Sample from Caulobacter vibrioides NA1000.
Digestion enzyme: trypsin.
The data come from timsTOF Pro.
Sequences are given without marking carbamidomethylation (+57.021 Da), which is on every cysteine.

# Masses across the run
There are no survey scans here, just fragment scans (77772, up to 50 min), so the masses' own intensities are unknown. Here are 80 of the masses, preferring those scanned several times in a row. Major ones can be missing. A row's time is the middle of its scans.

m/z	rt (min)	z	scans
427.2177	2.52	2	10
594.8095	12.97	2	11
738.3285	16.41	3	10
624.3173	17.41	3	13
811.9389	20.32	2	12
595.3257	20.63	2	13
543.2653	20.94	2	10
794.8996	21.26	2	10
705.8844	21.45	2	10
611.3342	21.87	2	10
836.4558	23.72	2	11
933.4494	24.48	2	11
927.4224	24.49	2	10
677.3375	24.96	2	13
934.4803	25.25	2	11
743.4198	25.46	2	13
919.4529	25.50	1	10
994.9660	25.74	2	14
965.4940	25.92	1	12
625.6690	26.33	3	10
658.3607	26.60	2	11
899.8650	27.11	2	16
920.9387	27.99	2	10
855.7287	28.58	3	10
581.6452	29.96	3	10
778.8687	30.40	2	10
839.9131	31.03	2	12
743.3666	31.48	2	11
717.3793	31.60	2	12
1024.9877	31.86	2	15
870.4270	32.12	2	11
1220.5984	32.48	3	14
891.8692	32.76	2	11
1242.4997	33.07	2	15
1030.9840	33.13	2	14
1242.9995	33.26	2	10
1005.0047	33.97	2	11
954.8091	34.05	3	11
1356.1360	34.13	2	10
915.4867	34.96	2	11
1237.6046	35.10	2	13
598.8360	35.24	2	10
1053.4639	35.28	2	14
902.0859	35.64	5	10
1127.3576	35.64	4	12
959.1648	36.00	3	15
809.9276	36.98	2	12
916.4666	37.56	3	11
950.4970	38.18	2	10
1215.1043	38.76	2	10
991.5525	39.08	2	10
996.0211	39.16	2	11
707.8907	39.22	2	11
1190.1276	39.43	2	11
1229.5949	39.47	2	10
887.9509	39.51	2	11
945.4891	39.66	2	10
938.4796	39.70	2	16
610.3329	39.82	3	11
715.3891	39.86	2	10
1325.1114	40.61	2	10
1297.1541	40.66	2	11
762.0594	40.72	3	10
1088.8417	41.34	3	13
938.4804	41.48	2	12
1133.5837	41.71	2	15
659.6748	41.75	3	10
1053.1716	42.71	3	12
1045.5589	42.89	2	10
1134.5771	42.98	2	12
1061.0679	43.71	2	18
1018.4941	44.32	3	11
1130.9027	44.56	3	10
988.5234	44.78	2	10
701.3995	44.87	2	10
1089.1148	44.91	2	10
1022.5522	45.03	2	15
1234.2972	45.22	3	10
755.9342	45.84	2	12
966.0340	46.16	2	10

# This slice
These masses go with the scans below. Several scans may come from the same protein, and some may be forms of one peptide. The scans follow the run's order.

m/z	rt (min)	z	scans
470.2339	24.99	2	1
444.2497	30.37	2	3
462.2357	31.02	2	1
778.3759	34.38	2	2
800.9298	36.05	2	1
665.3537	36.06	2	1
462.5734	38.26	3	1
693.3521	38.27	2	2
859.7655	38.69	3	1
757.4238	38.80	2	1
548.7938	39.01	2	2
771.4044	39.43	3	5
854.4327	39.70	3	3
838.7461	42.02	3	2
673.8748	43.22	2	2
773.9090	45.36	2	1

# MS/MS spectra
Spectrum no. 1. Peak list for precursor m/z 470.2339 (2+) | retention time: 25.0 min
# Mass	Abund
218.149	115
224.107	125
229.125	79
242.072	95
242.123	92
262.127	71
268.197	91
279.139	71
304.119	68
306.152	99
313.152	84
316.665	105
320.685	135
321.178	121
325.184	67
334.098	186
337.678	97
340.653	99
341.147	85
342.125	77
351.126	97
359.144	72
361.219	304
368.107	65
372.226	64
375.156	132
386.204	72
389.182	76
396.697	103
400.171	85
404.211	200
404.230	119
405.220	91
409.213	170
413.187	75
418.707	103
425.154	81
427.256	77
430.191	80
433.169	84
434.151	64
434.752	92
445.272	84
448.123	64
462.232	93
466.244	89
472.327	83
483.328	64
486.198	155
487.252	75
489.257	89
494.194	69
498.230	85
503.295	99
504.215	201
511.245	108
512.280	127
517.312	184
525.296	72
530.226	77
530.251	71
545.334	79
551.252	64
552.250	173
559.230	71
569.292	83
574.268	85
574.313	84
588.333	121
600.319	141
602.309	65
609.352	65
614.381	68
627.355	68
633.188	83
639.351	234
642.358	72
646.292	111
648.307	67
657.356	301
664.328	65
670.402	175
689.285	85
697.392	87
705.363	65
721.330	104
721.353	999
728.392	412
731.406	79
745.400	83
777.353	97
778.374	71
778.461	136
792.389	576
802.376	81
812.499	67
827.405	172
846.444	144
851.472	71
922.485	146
Matches: {"FAGLM[+15.9949]DAAK": 0.99}
Peak identities:
218.15	y2
386.20	y4-18
396.70	y8(2+)
404.21	y4
487.25	y5-64
551.25	y5
657.36	y7-64
664.33	y6
721.35	y7
728.39	y8-64
792.39	y8

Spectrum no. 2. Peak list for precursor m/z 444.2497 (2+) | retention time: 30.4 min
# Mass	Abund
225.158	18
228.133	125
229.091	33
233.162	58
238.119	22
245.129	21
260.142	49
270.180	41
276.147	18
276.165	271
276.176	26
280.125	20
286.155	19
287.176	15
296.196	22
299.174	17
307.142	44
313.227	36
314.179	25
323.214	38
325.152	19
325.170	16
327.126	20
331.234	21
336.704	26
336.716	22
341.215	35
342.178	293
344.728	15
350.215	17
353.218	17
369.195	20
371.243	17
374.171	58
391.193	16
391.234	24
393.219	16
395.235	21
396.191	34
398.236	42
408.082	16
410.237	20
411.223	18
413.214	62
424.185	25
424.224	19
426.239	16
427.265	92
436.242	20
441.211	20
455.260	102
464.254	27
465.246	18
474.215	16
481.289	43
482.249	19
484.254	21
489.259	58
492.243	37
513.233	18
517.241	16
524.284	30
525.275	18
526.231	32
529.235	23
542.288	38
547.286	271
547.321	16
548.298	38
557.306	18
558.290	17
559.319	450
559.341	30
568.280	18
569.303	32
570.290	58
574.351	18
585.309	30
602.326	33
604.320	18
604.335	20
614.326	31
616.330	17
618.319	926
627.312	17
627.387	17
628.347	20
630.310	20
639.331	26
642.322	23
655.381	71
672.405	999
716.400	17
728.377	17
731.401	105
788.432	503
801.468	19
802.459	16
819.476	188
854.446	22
Matches: {"VGLAGVDTR": 0.99}
Peak identities:
228.13	AGV internal
270.18	b3
276.17	y2
323.21	b4-18
341.22	b4
374.17	y3-17
391.19	y3
398.24	b5
547.29	y5
618.32	y6
731.40	y7
788.43	y8

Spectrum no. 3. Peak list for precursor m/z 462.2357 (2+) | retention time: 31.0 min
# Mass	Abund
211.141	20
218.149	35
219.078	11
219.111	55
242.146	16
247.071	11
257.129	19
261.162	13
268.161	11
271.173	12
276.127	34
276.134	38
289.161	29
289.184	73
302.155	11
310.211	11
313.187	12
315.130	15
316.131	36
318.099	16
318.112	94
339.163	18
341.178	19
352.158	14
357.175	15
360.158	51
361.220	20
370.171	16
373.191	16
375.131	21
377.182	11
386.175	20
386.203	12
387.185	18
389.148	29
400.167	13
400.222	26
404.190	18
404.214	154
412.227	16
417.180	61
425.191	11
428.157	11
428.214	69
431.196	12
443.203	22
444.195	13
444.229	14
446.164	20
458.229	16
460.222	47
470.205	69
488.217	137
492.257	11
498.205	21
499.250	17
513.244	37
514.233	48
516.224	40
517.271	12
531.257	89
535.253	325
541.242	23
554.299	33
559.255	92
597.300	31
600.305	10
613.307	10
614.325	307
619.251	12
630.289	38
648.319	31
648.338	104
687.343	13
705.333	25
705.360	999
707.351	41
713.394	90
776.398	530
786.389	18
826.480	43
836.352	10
Compared with scan 1, this peptide measures about 16.00 Da lighter. The peaks in common include scan 1's y2 and y4. Moved by the same mass: scan 1's y5 to 535.25, y6 to 648.34, y7 to 705.36, y8 to 776.40.
Matches: {"FAGLMDAAK": 0.99}
Peak identities:
218.15	y2
219.11	b2
276.13	b3
289.18	y3
302.16	GLM internal
318.11	MDA internal
360.16	LMD internal
373.19	AGLM internal
386.20	y4-18
387.19	y4-17
389.15	MDAA internal
404.21	y4
417.18	GLMD internal
431.20	LMDA internal
535.25	y5
648.34	y6
687.34	y7-18
705.36	y7
776.40	y8

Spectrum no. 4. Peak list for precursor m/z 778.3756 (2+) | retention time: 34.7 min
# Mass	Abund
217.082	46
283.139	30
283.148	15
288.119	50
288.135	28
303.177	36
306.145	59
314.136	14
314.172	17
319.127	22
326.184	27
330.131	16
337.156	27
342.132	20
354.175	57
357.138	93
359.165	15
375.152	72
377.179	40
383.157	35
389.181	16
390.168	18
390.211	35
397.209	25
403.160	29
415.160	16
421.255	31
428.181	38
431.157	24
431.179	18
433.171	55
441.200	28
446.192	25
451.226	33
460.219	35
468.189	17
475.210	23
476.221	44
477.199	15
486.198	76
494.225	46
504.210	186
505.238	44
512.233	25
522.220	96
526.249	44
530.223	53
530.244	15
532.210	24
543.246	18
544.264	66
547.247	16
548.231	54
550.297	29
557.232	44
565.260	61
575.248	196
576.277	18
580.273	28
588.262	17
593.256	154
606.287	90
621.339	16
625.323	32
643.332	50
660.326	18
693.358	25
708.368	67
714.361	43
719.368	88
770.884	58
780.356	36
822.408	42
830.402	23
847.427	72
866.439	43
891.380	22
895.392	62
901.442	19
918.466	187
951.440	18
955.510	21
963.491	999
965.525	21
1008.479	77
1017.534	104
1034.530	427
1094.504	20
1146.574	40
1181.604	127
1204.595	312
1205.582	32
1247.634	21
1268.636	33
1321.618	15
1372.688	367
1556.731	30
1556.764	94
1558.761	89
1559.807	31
Matches: {"TDASFAPSASAEFVR": 0.99}
Peak identities:
217.08	b2
288.12	b3
288.14	ASF-18 internal
306.15	ASF internal
357.14	b4-18
375.15	b4
390.21	y7(2+)
421.26	y3
494.23	a5
504.21	b5-18
522.22	b5
543.25	PSASAE internal
550.30	y4
565.26	a6
575.25	b6-18
593.26	b6
621.34	y5
708.37	y6
866.44	y8
963.49	y9
1034.53	y10
1181.60	y11
1268.64	y12
Looks chimeric with: AMEEAAEELEFER (2+), giving b5 532.21, y4 580.27, y5 693.36, y7 951.44

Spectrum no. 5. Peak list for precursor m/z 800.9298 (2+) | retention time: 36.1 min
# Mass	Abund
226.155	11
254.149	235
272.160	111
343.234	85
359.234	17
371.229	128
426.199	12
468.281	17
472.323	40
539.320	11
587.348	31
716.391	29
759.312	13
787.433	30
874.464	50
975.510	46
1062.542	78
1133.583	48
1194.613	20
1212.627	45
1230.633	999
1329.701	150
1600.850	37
Matches: {"ATVVPASTSAEDILAR": 0.99}
Peak identities:
254.15	b3-18
272.16	b3
343.23	a4
371.23	b4
468.28	b5
472.32	y4
539.32	b6
587.35	y5
716.39	y6
787.43	y7
874.46	y8
975.51	y9
1062.54	y10
1133.58	y11
1212.63	y12-18
1230.63	y12
1329.70	y13
1600.85	precursor

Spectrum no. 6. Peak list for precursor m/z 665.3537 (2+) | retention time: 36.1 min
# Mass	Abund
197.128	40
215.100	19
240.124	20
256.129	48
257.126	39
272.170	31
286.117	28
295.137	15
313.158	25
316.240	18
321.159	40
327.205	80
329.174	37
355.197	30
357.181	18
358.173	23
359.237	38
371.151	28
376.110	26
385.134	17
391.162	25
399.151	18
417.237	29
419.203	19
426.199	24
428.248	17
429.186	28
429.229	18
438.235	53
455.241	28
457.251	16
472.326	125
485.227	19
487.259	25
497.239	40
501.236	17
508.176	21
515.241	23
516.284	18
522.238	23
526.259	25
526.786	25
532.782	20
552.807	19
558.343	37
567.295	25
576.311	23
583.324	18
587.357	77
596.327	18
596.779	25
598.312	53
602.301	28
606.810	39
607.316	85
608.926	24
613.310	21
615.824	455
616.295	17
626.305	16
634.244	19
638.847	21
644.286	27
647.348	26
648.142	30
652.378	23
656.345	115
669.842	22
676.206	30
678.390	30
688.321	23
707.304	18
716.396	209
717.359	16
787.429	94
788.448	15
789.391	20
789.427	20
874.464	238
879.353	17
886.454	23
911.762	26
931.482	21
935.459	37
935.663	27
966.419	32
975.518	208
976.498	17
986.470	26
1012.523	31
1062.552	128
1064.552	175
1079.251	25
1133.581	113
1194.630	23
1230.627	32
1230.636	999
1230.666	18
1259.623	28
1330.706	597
Against scan 5, this peptide measures about 271.15 Da lighter. The peaks in common include that scan's y5, y6, y7, y8, y9, y10, y11 and y12. Moved by the same mass: that scan's b5 to 197.13 (b2 here).
Matches: {"VPASTSAEDILAR": 0.99}
Peak identities:
197.13	b2
256.13	PAS internal
327.21	a4
355.20	b4
359.24	y3
429.23	y8-17(2+)
438.24	b5-18
472.33	y4
567.30	y11(2+)
587.36	y5
606.81	y12-18(2+)
607.32	y12-17(2+)
615.82	y12(2+)
656.35	precursor-18(2+)
716.40	y6
787.43	y7
874.46	y8
975.52	y9
1062.55	y10
1133.58	y11
1230.64	y12

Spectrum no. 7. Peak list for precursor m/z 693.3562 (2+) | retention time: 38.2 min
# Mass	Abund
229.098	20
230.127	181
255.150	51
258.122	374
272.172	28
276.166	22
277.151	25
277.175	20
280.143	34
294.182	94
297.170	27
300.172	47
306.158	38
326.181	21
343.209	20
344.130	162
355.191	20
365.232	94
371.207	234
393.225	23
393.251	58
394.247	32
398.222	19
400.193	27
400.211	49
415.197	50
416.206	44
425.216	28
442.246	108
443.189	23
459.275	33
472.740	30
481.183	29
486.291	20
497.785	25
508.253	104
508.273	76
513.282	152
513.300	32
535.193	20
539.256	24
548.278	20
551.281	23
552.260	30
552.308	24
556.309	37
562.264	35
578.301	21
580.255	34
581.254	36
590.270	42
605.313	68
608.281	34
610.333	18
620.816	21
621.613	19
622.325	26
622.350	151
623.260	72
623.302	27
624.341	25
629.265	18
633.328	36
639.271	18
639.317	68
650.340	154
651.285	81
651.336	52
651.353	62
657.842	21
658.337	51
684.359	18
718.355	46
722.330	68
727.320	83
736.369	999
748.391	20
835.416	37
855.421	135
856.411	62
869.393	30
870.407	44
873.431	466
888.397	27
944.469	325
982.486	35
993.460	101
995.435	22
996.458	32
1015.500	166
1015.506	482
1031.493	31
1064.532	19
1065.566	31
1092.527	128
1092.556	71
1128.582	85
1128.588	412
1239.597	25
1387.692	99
Matches: {"AWLAAHPMDVFK": 0.99}
Peak identities:
229.10	PM internal
230.13	a2
258.12	b2
277.15	y2-17
294.18	y2
300.17	WL internal
306.16	AHP internal
343.21	a3
344.13	PMD internal
371.21	b3
393.23	LAAH internal
393.25	y3
442.25	b4
472.74	y8(2+)
481.18	HPMD internal
508.25	y9(2+)
508.27	y4
513.28	b5
622.35	a6
639.32	y5
650.34	b6
657.84	y11(2+)
684.36	precursor-18(2+)
718.36	y6-18
736.37	y6
855.42	y7-18
856.41	y7-17
873.43	y7
944.47	y8
993.46	b9
1015.50	y9
1064.53	a10
1092.53	b10
1128.59	y10
1239.60	b11

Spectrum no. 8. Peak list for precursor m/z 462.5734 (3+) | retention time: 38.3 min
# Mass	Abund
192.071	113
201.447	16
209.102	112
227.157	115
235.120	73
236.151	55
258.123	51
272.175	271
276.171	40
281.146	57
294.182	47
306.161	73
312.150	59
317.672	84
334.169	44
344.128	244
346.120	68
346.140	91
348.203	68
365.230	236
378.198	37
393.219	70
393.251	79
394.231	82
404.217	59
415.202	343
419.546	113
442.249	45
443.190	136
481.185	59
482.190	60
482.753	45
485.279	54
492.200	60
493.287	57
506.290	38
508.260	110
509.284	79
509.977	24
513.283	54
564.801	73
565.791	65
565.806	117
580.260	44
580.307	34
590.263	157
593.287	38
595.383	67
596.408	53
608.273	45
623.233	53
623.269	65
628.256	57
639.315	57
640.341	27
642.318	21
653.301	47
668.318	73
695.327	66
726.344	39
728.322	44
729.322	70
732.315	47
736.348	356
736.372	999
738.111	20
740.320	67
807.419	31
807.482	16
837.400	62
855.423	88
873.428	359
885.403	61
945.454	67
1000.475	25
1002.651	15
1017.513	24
Same neutral mass as scan 7, at another charge and at about the same time. Shared peaks include that scan's b4, b5, y2, y3, y5, y6, y7 and y9(2+).
Matches: {"AWLAAHPMDVFK": 0.99}
Peak identities:
258.12	b2
276.17	y2-18
294.18	y2
344.13	PMD internal
393.25	y3
442.25	b4
481.19	HPMD internal
508.26	y9(2+)
513.28	b5
564.80	y10(2+)
590.26	PMDVF internal
639.32	y5
736.37	y6
855.42	y7-18
873.43	y7

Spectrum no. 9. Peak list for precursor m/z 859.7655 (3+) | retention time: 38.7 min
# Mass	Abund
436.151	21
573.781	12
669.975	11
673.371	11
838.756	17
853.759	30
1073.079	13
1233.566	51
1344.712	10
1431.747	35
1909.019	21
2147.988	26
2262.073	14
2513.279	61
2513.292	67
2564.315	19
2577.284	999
Matches: {"ETGM[+15.9949]PHGVIAHSPDGQFDLAALVAK": 0.60}
Peak identities:
853.76	precursor-18(3+)
1233.57	b12
1344.71	y13
1431.75	y14
1909.02	y19
2147.99	b21
2577.28	precursor

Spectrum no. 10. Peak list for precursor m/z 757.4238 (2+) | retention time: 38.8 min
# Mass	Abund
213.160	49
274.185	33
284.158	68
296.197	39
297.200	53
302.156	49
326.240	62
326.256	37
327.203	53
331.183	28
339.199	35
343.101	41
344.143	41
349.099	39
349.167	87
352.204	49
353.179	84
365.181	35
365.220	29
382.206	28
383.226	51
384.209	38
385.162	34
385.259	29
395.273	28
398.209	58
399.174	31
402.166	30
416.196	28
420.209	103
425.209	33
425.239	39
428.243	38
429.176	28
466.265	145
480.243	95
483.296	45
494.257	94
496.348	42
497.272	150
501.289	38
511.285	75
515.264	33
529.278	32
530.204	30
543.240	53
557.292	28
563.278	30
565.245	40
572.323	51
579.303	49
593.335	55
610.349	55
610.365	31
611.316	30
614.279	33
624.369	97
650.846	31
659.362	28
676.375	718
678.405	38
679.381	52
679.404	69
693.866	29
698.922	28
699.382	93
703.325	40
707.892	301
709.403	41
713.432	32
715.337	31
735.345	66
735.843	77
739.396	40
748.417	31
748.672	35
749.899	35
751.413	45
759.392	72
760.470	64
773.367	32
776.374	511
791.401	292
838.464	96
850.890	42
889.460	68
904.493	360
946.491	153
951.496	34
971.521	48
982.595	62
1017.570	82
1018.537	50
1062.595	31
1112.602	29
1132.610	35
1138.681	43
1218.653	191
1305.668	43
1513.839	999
Matches: {"VPVSNLIDPAYVAR": 0.99}
Peak identities:
284.16	PVS internal
296.20	b3
365.22	b4-18
383.23	b4
480.24	b5-17
497.27	b5
511.29	PVSNL internal
593.34	b6-17
610.35	b6
624.37	PVSNLI internal
650.85	y12-17(2+)
659.36	y12(2+)
676.38	y6
699.38	y13-17(2+)
707.89	y13(2+)
748.42	precursor-18(2+)
791.40	y7
838.46	b8
904.49	y8
1017.57	y9
1218.65	y11
1513.84	precursor

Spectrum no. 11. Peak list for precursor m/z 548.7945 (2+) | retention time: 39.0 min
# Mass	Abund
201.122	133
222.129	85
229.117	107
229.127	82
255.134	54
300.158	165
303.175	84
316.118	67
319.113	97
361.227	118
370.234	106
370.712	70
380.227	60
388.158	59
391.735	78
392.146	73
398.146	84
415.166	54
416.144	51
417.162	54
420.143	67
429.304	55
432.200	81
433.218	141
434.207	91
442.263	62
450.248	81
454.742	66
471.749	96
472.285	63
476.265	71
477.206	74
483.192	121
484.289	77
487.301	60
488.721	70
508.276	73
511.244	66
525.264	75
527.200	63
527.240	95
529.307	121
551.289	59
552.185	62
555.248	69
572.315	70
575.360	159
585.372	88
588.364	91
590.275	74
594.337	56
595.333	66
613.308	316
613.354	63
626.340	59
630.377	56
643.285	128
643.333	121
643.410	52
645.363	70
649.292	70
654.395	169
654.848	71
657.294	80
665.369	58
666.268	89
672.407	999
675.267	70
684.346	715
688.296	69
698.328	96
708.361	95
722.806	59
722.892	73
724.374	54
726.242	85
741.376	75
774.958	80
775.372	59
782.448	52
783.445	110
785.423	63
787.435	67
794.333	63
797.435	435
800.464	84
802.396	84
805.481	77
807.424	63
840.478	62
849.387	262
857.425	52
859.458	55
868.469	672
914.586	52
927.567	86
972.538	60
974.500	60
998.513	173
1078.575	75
Matches: {"DLALAYFQR": 0.99}
Peak identities:
201.12	a2
229.12	b2
300.16	b3
303.18	y2
433.22	y3-17
450.25	y3
613.31	y4
684.35	y5
797.44	y6
868.47	y7

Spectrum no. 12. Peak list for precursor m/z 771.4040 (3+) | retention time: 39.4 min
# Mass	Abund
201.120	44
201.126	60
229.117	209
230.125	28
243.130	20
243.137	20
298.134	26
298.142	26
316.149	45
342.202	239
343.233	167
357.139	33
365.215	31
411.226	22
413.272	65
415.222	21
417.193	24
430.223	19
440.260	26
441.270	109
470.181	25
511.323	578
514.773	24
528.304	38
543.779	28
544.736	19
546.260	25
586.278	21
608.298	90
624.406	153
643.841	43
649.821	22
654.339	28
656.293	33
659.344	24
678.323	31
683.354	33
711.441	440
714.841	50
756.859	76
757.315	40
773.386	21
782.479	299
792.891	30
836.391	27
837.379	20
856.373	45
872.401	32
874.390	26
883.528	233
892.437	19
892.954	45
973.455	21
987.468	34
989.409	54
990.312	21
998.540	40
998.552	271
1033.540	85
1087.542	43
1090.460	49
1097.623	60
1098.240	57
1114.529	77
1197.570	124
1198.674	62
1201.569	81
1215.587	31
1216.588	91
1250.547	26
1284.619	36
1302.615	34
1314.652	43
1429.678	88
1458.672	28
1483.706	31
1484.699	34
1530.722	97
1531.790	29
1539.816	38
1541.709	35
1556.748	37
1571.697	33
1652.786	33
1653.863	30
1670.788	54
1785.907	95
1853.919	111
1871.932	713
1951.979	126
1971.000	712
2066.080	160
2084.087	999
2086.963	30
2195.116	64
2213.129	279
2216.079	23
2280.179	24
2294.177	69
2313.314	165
Matches: {"VEIVSMNHGFTVDTASLPAPVK": 0.99}
Peak identities:
201.13	a2
229.12	b2
298.14	TVD-18 internal
316.15	TVD internal
342.20	b3
343.23	y3
441.27	b4
470.18	SMNH internal
511.32	y5
528.30	b5
608.30	b11(2+)
624.41	y6
659.34	b6
711.44	y7
756.86	b14-18(2+)
773.39	b7
782.48	y8
836.39	b16-17(2+)
883.53	y9
892.44	b8-18
892.95	y17(2+)
998.55	y10
1033.54	y20-18(2+)
1097.62	y11
1114.53	b10
1197.57	b11-18
1198.67	y12
1215.59	b11
1314.65	b12
1429.68	b13
1530.72	b14
1539.82	y15
1653.86	y16
1670.79	b16-18
1853.92	y18-18
1871.93	y18
1971.00	y19
2066.08	y20-18
2084.09	y20
2195.12	y21-18
2213.13	y21

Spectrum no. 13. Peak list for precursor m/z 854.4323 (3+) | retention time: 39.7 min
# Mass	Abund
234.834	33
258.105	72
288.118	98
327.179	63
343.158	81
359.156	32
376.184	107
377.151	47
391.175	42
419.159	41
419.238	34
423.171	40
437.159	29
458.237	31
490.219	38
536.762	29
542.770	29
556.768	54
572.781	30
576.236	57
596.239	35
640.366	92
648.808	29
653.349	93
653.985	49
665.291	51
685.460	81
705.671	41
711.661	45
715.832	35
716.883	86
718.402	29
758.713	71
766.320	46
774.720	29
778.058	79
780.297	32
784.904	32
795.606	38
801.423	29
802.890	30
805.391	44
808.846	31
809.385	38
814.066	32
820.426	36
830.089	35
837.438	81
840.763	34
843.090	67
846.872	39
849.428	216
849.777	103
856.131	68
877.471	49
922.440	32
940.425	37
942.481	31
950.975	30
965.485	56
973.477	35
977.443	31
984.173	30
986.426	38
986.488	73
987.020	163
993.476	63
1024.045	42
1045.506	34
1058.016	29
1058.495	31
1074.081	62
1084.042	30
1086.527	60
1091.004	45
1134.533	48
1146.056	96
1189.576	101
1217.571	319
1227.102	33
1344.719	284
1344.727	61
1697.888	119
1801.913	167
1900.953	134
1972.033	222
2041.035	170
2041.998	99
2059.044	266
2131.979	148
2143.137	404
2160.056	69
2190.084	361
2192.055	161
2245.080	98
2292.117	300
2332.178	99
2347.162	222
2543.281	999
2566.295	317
Matches: {"ETGMPHGVIAHSPDGQFDLAALVAK": 0.90}
Peak identities:
288.12	b3
419.16	b4
556.77	b11-18(2+)
648.81	b13-18(2+)
685.46	y7
784.90	y15(2+)
820.43	y16(2+)
922.44	b9
965.49	a10
993.48	b10
1189.58	a12
1217.57	b12
1344.72	y13
2131.98	b21
2143.14	y21
2245.08	b22

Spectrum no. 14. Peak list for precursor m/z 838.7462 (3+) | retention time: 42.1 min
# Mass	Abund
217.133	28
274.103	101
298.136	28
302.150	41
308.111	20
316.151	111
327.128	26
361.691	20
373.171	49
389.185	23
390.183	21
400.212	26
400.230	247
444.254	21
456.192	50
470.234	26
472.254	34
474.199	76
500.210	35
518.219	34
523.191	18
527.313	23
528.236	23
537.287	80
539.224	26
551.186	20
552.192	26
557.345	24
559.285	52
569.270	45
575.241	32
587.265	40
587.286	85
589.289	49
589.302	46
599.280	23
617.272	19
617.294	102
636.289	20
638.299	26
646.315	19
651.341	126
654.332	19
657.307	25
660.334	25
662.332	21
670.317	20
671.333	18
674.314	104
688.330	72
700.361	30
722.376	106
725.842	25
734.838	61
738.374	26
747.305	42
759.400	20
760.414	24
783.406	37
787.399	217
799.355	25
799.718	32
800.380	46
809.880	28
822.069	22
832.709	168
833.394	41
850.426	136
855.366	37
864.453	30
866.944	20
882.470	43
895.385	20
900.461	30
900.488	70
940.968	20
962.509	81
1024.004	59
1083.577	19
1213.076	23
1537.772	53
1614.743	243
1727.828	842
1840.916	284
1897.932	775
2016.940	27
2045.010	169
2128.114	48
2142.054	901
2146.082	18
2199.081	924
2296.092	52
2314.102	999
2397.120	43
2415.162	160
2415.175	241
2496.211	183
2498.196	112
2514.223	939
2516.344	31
Matches: {"VTDGPFGIIFCNETIQANHPQR": 0.99}
Peak identities:
274.10	TDG internal
298.14	b3-18
302.15	GPF internal
316.15	b3
361.69	y6(2+)
373.17	b4
400.23	y3
537.29	y4
589.30	a6
599.28	b6-18
617.29	b6
646.32	a7
651.34	y5
654.33	y11(2+)
674.31	b7
722.38	y6
759.40	a8
787.40	b8
799.36	y13-17(2+)
833.39	y7-17
850.43	y7
882.47	b9-18
900.49	b9
940.97	y16-17(2+)
1614.74	y13
1727.83	y14
1840.92	y15
1897.93	y16
2045.01	y17
2142.05	y18
2199.08	y19
2296.09	y20-18
2314.10	y20
2397.12	y21-18
2415.16	y21
2514.22	precursor

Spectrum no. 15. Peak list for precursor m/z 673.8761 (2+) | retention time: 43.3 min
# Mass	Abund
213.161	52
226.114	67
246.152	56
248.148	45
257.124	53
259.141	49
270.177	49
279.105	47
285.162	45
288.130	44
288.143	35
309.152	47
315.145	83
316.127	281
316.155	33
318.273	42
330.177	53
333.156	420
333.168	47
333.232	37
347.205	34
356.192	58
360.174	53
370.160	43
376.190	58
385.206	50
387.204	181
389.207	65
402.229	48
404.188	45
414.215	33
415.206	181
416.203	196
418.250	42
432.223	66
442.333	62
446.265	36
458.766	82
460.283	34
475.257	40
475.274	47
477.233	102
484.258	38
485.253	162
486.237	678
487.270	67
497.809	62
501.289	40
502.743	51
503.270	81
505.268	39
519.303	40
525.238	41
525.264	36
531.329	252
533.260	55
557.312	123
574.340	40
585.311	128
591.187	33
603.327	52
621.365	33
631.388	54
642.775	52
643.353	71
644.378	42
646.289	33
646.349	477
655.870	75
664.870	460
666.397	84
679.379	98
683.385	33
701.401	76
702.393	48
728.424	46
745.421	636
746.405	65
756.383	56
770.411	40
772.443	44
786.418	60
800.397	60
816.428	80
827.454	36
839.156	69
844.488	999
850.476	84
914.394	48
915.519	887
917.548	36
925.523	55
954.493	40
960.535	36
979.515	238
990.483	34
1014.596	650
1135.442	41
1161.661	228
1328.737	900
Matches: {"QGFVAVVDALTAR": 0.99}
Peak identities:
246.15	y2
315.15	b3-18
316.13	b3-17
330.18	y3-17
333.16	b3
347.21	y3
385.21	AVVD internal
414.22	b4-18
415.21	b4-17
432.22	b4
460.28	y4
485.25	b5-18
486.24	b5-17
503.27	b5
531.33	y5
585.31	b6-17
646.35	y6
664.87	precursor-18(2+)
683.39	b7-18
701.40	b7
745.42	y7
816.43	b8
827.45	y8-17
844.49	y8
915.52	y9
1014.60	y10
1161.66	y11

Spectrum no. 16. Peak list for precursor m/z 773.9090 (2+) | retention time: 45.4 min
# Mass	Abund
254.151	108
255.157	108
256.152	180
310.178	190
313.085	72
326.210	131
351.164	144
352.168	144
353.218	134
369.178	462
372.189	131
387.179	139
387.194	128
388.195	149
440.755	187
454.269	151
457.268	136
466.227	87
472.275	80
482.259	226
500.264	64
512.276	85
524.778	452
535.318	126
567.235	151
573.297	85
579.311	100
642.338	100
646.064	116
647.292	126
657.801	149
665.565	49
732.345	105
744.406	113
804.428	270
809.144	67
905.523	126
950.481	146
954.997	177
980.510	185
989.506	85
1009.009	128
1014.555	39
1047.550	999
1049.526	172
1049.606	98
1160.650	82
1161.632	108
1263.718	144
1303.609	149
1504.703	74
Matches: {"N[+0.9840]GITLPFASVEEIR": 0.55}
Peak identities:
369.18	b4-18
387.19	b4
482.26	b5-18
500.26	b5
579.31	b6-18
744.41	b7
950.48	y8
1047.55	y9
1160.65	y10

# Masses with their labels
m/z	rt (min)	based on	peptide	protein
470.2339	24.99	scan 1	FAGLM[+15.9949]DAAK	carA
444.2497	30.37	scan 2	VGLAGVDTR	carA
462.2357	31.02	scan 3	FAGLMDAAK	carA
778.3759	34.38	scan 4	TDASFAPSASAEFVR	CCNA_03284
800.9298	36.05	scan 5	ATVVPASTSAEDILAR	carA
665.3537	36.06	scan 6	VPASTSAEDILAR	carA
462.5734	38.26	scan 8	AWLAAHPMDVFK	lgt
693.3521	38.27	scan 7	AWLAAHPMDVFK	lgt
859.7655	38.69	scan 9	ETGM[+15.9949]PHGVIAHSPDGQFDLAALVAK (uncertain)	carA, if the peptide is right
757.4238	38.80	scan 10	VPVSNLIDPAYVAR	Glutathione hydrolase proenzyme (A0A0H3C2R7)
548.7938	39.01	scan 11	DLALAYFQR	CCNA_03284
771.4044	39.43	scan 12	VEIVSMNHGFTVDTASLPAPVK	carA
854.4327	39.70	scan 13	ETGMPHGVIAHSPDGQFDLAALVAK	carA
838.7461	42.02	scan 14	VTDGPFGIIFCNETIQANHPQR	lgt
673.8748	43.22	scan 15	QGFVAVVDALTAR	Alpha/beta hydrolase family protein (A0A0H3CCM8)
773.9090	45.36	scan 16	N[+0.9840]GITLPFASVEEIR (uncertain)	CCNA_03284, if the peptide is right

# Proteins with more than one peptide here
- Scans 1, 2, 3, 5, 6, 12 and 13: 6 peptides of Carbamoyl phosphate synthase small chain (carA, Q9A4J7). These scans cover residues 118-126, 134-158, 225-240, 315-336 and 380-388 of its 388 residues. Scan 9 may belong here too.
- Scans 4 and 11: 2 peptides of Adenine deaminase (CCNA_03284, B8H3Z4). These scans cover residues 2-16 and 86-94 of its 344 residues. Scan 16 may belong here too.
- Scans 7, 8 and 14: 2 peptides of Phosphatidylglycerol--prolipoprotein diacylglyceryl transferase (lgt, B8GZV6). These scans cover residues 96-107 and 169-190 of its 302 residues.